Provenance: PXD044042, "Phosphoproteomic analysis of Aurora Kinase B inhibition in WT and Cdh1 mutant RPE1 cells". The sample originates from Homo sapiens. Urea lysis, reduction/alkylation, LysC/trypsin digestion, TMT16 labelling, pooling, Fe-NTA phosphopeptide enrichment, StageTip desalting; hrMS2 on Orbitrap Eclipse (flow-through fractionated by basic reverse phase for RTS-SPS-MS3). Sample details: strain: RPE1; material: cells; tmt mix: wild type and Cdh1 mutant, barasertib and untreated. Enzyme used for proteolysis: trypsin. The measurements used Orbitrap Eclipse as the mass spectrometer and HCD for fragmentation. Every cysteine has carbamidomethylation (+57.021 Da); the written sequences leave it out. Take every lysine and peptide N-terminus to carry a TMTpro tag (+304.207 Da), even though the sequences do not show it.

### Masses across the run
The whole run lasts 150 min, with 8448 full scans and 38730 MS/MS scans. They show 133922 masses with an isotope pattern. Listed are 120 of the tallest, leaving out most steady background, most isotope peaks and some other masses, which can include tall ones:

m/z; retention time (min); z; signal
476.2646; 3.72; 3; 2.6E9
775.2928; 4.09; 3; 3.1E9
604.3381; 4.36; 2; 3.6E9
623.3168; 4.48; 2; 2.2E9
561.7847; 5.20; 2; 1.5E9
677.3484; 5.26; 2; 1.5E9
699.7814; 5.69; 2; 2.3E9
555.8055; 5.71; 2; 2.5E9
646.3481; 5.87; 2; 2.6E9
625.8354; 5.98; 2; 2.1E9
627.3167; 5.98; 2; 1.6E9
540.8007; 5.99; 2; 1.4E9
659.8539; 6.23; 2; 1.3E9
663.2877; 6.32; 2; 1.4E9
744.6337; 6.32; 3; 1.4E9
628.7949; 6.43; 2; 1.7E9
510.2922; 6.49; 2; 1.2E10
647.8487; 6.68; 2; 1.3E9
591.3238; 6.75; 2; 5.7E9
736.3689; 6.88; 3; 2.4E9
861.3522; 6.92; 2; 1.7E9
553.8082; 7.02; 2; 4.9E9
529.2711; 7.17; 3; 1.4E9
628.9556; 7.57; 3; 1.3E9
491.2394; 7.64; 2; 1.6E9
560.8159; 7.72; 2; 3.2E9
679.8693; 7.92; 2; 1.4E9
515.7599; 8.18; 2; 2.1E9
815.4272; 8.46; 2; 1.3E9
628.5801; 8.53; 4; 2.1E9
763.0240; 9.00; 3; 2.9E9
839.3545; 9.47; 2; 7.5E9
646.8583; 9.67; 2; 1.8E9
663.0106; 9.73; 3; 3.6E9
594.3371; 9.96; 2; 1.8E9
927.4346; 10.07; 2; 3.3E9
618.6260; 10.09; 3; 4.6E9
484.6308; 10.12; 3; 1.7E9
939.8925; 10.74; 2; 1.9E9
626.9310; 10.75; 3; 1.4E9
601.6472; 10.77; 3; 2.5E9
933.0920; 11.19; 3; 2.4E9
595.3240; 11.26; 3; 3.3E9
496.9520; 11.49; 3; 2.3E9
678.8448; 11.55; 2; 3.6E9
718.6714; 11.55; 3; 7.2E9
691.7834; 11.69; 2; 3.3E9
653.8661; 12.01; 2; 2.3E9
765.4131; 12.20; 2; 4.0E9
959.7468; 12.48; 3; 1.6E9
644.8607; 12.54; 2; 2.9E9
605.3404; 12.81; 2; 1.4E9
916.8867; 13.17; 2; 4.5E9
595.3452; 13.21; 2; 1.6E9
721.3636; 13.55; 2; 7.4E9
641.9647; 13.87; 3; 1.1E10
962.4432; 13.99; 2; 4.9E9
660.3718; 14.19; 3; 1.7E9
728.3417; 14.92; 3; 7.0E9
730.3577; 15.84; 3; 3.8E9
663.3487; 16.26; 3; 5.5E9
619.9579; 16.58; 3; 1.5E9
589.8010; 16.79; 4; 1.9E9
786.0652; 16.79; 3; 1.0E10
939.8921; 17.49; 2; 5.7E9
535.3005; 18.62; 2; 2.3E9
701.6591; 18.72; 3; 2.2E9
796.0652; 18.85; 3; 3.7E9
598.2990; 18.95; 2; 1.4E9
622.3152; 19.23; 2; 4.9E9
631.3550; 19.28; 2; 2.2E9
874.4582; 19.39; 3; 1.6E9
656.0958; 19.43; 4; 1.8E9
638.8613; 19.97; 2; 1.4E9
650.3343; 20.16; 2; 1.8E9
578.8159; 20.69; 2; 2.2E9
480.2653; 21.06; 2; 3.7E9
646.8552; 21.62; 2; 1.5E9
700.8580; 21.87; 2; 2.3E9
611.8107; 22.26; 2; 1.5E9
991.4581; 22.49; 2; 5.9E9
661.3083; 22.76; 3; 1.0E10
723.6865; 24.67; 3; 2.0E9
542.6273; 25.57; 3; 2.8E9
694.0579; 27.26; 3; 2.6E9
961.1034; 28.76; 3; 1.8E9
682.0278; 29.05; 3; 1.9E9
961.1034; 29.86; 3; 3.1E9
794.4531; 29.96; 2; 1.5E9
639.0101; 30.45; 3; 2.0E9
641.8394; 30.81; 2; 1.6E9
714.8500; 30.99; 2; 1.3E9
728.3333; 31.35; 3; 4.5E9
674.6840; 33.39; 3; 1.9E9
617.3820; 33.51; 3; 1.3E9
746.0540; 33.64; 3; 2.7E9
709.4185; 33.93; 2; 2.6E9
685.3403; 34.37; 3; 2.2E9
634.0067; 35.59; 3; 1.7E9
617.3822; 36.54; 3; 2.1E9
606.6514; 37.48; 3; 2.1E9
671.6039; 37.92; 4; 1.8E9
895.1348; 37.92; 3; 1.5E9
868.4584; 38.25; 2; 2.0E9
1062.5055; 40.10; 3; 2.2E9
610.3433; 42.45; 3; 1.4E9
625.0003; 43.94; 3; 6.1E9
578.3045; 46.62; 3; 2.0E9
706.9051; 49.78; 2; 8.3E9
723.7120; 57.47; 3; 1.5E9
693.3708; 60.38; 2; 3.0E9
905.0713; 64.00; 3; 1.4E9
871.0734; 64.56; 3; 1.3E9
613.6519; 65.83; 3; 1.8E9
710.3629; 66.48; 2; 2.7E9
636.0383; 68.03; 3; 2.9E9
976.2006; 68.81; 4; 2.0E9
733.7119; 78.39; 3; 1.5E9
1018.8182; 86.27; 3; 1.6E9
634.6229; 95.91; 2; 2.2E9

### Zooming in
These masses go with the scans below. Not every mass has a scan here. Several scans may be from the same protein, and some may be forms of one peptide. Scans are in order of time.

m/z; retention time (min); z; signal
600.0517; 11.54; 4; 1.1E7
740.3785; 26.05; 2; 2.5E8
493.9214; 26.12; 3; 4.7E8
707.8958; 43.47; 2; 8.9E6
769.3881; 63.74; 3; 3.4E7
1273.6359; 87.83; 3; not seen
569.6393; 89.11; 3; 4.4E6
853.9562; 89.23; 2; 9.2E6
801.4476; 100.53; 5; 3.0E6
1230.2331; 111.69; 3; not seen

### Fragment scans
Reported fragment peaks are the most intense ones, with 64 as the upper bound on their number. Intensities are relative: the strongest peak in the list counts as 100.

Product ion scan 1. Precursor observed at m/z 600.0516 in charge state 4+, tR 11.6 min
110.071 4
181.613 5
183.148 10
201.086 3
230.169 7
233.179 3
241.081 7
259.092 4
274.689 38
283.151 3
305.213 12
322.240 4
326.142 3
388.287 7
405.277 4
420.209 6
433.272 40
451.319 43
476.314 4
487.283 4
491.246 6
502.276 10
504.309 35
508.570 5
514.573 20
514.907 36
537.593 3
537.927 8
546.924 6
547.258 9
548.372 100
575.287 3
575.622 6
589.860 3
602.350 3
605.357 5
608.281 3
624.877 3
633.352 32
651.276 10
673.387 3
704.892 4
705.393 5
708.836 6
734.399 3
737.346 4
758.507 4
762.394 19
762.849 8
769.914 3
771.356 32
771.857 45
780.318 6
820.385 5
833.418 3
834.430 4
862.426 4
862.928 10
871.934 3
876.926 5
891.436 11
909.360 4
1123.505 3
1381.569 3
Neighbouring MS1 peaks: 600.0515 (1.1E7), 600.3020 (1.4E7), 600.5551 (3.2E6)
Top hit: QAEEECAHRGS[Phospho]PLPK 0.99
Protein: Deoxynucleotidyltransferase terminal-interacting protein 1 (DNTTIP1, Q9H147)
Fragment ions: 548.372 = y2, 771.857 = b11-H3PO4++ isotope, 451.319 = y1, 433.272 = b1, 274.689 = y2++, 504.309 = b2, 633.352 = b3, 771.356 = b11-H3PO4++, 762.394 = b4, 305.213 = intact tag, 891.436 = b5, 241.081 = internal EE-H2O, 705.393 = y10-H3PO4++ isotope, 605.357 = a3, 259.092 = internal EE, 476.314 = a2, 405.277 = a1, 487.283 = b2-NH3, 110.071 = immonium H, 704.892 = y10-H3PO4++, 758.507 = y4, 624.877 = y9-H3PO4++, 201.086 = internal AE, 734.399 = a4

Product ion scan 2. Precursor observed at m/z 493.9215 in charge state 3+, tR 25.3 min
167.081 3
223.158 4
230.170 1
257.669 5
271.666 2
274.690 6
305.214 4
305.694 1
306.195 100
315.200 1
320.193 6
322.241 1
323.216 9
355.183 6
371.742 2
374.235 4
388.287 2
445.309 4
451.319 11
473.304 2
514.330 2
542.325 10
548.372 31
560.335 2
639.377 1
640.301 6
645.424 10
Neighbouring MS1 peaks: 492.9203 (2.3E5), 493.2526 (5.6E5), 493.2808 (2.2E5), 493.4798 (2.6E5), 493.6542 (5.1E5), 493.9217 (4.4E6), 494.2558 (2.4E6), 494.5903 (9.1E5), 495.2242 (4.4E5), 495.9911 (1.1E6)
Top hit: S[Phospho]VS[Phospho]PPPK 0.99
Protein: Serine/arginine-rich splicing factor 6 (SRSF6, Q13247)
Fragment ions: 548.372 = y2, 451.319 = y1, 645.424 = y3, 323.216 = y3++, 274.690 = y2++, 640.301 = b3-H3PO4, 305.214 = intact tag, 473.304 = b2-H3PO4, 371.742 = y4++

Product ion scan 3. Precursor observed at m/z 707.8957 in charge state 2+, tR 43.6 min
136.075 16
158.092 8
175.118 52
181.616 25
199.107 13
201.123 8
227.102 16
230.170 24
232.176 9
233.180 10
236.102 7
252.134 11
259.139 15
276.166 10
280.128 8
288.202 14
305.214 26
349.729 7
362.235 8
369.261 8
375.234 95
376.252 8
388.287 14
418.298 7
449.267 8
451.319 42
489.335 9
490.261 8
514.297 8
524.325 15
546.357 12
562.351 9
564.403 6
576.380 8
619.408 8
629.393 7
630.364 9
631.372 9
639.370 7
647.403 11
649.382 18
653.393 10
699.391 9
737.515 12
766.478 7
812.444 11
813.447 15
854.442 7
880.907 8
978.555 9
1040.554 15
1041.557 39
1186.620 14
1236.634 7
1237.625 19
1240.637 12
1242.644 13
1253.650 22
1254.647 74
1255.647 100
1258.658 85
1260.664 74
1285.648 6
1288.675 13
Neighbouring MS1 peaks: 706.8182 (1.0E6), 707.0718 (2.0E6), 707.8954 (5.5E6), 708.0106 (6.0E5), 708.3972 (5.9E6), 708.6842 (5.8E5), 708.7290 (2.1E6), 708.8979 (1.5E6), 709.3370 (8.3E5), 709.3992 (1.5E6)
Top hit: GSLSYLN[Deamidated]VTR 0.99
Protein: Cathepsin D (CTSD, P07339)
Fragment ions: 375.234 = y3, 175.118 = y1, 305.214 = intact tag, 649.382 = b4, 136.075 = immonium Y, 259.139 = y2-NH3, 1040.554 = b7, 812.444 = b5, 276.166 = y2, 562.351 = b3, 631.372 = b4-H2O, 449.267 = b2, 362.235 = b1, 158.092 = y1-NH3, 490.261 = y4

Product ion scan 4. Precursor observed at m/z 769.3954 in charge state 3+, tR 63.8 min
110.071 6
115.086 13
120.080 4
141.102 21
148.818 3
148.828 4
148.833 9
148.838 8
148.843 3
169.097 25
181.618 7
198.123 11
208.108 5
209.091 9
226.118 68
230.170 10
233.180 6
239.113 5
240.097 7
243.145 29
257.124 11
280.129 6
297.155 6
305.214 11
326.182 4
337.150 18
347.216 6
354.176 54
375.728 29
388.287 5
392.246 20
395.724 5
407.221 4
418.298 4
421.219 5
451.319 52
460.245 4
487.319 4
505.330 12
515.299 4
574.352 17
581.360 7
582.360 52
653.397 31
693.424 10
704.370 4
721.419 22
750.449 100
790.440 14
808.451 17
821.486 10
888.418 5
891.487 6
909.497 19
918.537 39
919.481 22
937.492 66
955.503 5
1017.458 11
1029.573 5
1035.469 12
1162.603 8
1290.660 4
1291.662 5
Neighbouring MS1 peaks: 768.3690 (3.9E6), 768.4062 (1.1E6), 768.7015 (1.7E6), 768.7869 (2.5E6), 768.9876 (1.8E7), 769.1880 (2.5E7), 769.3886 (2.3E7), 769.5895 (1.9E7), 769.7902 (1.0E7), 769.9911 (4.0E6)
Top hit: SLS[Phospho]FSEPQQPAPAMK 0.98
Protein: Zinc finger protein 395 (ZNF395, Q9H8N7)
Fragment ions: 750.449 = y4, 226.118 = internal PQ, 937.492 = b6-H3PO4, 354.176 = internal PQQ, 451.319 = y1, 582.360 = y2, 918.537 = y6, 653.397 = y3, 375.728 = y4++, 169.097 = internal PA, 721.419 = b4-H3PO4, 141.102 = internal PA-CO, 392.246 = b1, 574.352 = b3-H3PO4, 808.451 = b5-H3PO4, 505.330 = b2, 1035.469 = b6, 305.214 = intact tag, 198.123 = internal PQ-CO, 257.124 = internal QQ, 1017.458 = b6-H2O, 821.486 = y5, 1162.603 = b8-H3PO4, 297.155 = internal QPA, 888.418 = b5-H2O, 1029.573 = y7-NH3, 1291.662 = b9-H3PO4 isotope, 487.319 = b2-H2O, 120.080 = immonium F, 1290.660 = b9-H3PO4

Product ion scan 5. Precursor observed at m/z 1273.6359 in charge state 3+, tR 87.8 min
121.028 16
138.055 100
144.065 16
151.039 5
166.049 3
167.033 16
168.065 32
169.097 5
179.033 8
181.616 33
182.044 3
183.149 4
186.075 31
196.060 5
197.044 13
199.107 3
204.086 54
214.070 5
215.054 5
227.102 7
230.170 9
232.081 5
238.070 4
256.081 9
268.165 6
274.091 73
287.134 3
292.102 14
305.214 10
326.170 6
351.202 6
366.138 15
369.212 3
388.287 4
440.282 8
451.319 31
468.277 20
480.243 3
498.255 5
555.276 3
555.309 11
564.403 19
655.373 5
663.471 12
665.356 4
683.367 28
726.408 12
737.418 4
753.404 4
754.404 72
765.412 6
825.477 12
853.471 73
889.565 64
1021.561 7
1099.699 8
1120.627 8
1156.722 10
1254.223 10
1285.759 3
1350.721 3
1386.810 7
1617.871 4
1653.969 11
Top hit: none found

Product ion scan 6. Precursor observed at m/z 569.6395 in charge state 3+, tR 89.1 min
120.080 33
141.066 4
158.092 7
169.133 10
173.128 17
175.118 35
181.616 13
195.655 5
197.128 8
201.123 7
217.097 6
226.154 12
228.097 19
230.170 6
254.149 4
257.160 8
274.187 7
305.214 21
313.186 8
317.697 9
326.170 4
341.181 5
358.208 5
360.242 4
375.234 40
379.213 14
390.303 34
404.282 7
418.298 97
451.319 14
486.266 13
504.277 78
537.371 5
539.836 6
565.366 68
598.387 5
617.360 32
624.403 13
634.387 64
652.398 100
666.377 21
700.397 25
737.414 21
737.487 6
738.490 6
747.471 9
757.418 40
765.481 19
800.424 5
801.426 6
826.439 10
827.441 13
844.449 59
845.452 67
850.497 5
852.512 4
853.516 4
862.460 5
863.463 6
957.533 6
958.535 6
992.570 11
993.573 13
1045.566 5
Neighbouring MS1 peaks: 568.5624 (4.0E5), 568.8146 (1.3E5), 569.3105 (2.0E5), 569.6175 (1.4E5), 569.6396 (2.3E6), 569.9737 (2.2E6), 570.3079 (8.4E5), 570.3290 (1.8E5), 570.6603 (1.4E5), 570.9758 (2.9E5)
Top hit: IFSLSGT[Phospho]LETVR 0.99
Protein: Polymerase delta-interacting protein 2 (POLDIP2, Q9Y2S7)
Fragment ions: 652.398 = b3, 418.298 = b1, 504.277 = y4, 565.366 = b2, 634.387 = b3-H2O, 844.449 = y8-H3PO4, 757.418 = y7-H3PO4, 375.234 = y3, 175.118 = y1, 390.303 = a1, 120.080 = immonium F, 617.360 = y5, 700.397 = y6-H3PO4, 305.214 = intact tag, 765.481 = b4, 173.128 = internal SL-CO, 379.213 = y7-H3PO4++, 624.403 = a3, 993.573 = b7-H3PO4 isotope, 486.266 = y4-H2O, 992.570 = b7-H3PO4, 747.471 = b4-H2O, 257.160 = y2-NH3, 158.092 = y1-NH3, 274.187 = y2, 201.123 = internal SL, 958.535 = y9-H3PO4 isotope, 957.533 = y9-H3PO4, 737.487 = a4, 358.208 = y3-NH3, 537.371 = a2, 852.512 = b5, 853.516 = b5 isotope

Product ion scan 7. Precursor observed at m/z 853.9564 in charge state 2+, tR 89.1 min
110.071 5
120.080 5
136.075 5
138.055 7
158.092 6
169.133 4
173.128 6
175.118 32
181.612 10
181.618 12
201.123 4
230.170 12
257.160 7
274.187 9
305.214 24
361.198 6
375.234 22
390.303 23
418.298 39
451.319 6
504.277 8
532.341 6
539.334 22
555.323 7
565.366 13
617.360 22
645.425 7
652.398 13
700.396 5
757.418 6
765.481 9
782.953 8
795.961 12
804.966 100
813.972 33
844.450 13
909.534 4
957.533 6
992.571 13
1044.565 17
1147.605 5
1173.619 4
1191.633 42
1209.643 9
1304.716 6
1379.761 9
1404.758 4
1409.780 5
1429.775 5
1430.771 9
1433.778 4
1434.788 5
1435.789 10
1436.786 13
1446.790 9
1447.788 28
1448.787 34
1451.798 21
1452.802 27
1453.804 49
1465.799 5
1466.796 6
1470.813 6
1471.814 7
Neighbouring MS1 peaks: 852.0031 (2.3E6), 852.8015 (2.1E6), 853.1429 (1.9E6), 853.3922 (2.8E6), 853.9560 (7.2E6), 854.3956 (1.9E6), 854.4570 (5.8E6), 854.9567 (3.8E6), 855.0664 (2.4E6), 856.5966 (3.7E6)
Same neutral mass as scan 6, at another charge and at about the same time. Shared peaks include scan 6's b2, b3, b4, y1, y2, y3, y4 and y5.
Top hit: IFSLSGT[Phospho]LETVR 0.99
Protein: Polymerase delta-interacting protein 2 (POLDIP2, Q9Y2S7)
Fragment ions: 804.966 = p-H3PO4++, 1191.633 = y11-H3PO4, 418.298 = b1, 175.118 = y1, 305.214 = intact tag, 390.303 = a1, 375.234 = y3, 617.360 = y5, 1044.565 = y10-H3PO4, 844.450 = y8-H3PO4, 652.398 = b3, 565.366 = b2, 992.571 = b7-H3PO4, 765.481 = b4, 274.187 = y2, 504.277 = y4, 257.160 = y2-NH3, 957.533 = y9-H3PO4, 757.418 = y7-H3PO4, 158.092 = y1-NH3, 173.128 = internal SL-CO, 700.396 = y6-H3PO4, 120.080 = immonium F, 201.123 = internal SL, 909.534 = b6

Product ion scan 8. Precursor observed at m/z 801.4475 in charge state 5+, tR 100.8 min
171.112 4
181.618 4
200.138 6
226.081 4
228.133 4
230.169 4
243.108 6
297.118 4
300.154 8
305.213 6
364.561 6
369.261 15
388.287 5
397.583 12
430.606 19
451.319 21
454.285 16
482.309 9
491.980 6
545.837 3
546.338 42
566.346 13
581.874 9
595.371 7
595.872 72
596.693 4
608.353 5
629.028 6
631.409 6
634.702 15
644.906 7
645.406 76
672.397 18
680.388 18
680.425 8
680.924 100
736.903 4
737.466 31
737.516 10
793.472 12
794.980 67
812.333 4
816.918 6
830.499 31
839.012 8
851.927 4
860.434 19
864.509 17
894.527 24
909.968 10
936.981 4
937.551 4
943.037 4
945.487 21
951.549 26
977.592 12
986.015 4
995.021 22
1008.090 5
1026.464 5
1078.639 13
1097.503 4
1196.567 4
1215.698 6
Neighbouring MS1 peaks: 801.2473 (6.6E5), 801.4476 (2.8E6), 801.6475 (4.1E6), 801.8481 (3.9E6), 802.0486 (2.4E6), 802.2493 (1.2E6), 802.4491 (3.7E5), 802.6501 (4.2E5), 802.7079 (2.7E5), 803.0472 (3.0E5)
Top hit: KPEQVVALDAQNIVAVSCGEAHTLALNDK 0.99
Protein: Probable E3 ubiquitin-protein ligase HERC4 (HERC4, Q5GLZ8)
Fragment ions: 680.924 = b7++, 645.406 = b6++, 595.872 = b5++, 794.980 = b9++, 546.338 = b4++, 737.466 = b8++, 830.499 = b10++, 951.549 = b12++, 894.527 = b11++, 995.021 = y16++, 945.487 = y15++, 451.319 = y1, 860.434 = y13++, 680.388 = y3, 864.509 = y5, 369.261 = b1++, 566.346 = y2, 1078.639 = y7, 793.472 = y4, 977.592 = y6, 909.968 = y14++, 737.516 = b1, 482.309 = b3++, 300.154 = internal ALD, 1215.698 = y8, 243.108 = internal QN, 200.138 = internal QV-CO, 816.918 = y12++, 305.213 = intact tag, 608.353 = y8++, 1008.090 = b13++, 851.927 = y13-NH3++, 936.981 = y15-NH3++, 171.112 = internal VA, 228.133 = internal QV, 943.037 = b12-NH3++, 986.015 = y16-H2O++, 736.903 = y11++

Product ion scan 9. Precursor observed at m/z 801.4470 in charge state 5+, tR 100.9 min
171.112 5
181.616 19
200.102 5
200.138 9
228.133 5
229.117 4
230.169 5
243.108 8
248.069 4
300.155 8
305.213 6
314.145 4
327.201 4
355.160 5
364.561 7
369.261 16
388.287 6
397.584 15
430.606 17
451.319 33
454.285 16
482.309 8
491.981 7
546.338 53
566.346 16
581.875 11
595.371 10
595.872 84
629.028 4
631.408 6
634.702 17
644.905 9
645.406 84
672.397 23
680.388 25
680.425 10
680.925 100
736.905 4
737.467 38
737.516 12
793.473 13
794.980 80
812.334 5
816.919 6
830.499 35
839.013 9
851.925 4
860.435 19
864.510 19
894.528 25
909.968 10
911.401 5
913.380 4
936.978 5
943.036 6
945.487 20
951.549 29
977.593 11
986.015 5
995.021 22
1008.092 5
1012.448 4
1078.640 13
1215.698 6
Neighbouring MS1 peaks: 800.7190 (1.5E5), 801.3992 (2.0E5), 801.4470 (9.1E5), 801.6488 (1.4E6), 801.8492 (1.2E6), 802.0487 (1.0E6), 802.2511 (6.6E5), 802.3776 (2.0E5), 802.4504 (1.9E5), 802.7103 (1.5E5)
Same precursor as scan 8 and at about the same time. Shared peaks include that scan's y7, y8, y11++, y12++, y13++, y14++, y15++ and y16++.
Top hit: KPEQVVALDAQNIVAVSCGEAHTLALNDK 0.99
Protein: Probable E3 ubiquitin-protein ligase HERC4 (HERC4, Q5GLZ8)
Fragment ions: 680.925 = b7++, 595.872 = b5++, 645.406 = b6++, 794.980 = b9++, 546.338 = b4++, 737.467 = b8++, 830.499 = b10++, 451.319 = y1, 951.549 = b12++, 894.528 = b11++, 680.388 = y3, 995.021 = y16++, 945.487 = y15++, 860.435 = y13++, 864.510 = y5, 369.261 = b1++, 566.346 = y2, 793.473 = y4, 1078.640 = y7, 737.516 = b1, 977.593 = y6, 909.968 = y14++, 200.138 = internal QV-CO, 482.309 = b3++, 243.108 = internal QN, 300.155 = internal ALD, 1215.698 = y8, 816.919 = y12++, 943.036 = b12-NH3++, 305.213 = intact tag, 936.978 = y15-NH3++, 200.102 = internal AQ, 355.160 = internal PEQ, 228.133 = internal QV, 986.015 = y16-H2O++, 1008.092 = b13++, 171.112 = internal VA, 736.905 = y11++, 851.925 = y13-NH3++, 327.201 = internal QVV, 314.145 = internal AQN, 229.117 = internal LD, 248.069 = internal SC

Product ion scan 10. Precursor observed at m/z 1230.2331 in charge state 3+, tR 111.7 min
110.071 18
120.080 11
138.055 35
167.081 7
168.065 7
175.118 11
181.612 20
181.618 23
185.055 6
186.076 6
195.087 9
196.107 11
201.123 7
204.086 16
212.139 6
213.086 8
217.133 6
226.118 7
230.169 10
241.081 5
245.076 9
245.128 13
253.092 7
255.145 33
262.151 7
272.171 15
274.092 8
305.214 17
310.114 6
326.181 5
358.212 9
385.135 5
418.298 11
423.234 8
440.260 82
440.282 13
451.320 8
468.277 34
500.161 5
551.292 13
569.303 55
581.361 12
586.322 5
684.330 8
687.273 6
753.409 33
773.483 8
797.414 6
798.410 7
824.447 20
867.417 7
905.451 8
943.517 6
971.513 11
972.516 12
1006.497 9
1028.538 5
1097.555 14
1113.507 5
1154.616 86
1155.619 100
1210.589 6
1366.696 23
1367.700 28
Top hit: YLGDAFGS[Phospho]PQTDHGFETDPDPFLLDEPAPR 0.90; or YLGDAFGSPQTDHGFET[Phospho]DPDPFLLDEPAPR 0.05
These differ only in where the modification sits.
Protein: Zinc finger protein 395 (ZNF395, Q9H8N7)
Fragment ions for the first candidate: 1155.619 = y10 isotope, 1154.616 = y10, 440.260 = y4, 569.303 = y5, 468.277 = b1, 255.145 = y2-NH3, 753.409 = b4, 1367.700 = y12 isotope, 1366.696 = y12, 824.447 = b5, 110.071 = immonium H, 305.214 = intact tag, 272.171 = y2, 1097.555 = b8-H3PO4, 551.292 = y5-H2O, 440.282 = a1, 245.128 = internal PF, 581.361 = b2, 972.516 = b6 isotope, 120.080 = immonium F, 175.118 = y1, 971.513 = b6, 245.076 = internal DE, 358.212 = internal PFL, 195.087 = internal HG, 684.330 = y6, 423.234 = y4-NH3, 213.086 = internal DP, 253.092 = internal DH, 226.118 = internal PQ, 217.133 = internal PF-CO, 310.114 = internal DHG, 797.414 = y7, 943.517 = a6, 586.322 = internal PFLLD, 326.181 = y3-NH3, 1028.538 = b7

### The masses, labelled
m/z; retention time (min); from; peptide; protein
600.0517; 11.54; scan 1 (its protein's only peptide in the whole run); QAEEECAHRGS[Phospho]PLPK; DNTTIP1 (rests on one peptide)
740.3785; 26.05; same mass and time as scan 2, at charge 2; S[Phospho]VS[Phospho]PPPK; SRSF6
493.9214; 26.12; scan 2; S[Phospho]VS[Phospho]PPPK; SRSF6
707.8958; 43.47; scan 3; GSLSYLN[Deamidated]VTR; CTSD
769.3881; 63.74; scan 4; SLS[Phospho]FSEPQQPAPAMK; ZNF395
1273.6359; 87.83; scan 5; unknown; -
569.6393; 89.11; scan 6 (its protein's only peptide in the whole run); IFSLSGT[Phospho]LETVR; POLDIP2 (rests on one peptide)
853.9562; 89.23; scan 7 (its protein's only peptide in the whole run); IFSLSGT[Phospho]LETVR; POLDIP2 (rests on one peptide)
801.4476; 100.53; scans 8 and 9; KPEQVVALDAQNIVAVSCGEAHTLALNDK; HERC4
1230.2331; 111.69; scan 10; YLGDAFGS[Phospho]PQTDHGFETDPDPFLLDEPAPR (site uncertain); ZNF395

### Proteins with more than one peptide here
- Scans 4 and 10: 2 peptides of Zinc finger protein 395 (ZNF395, Q9H8N7). These scans cover residues 241-270 and 447-461 of its 513 residues.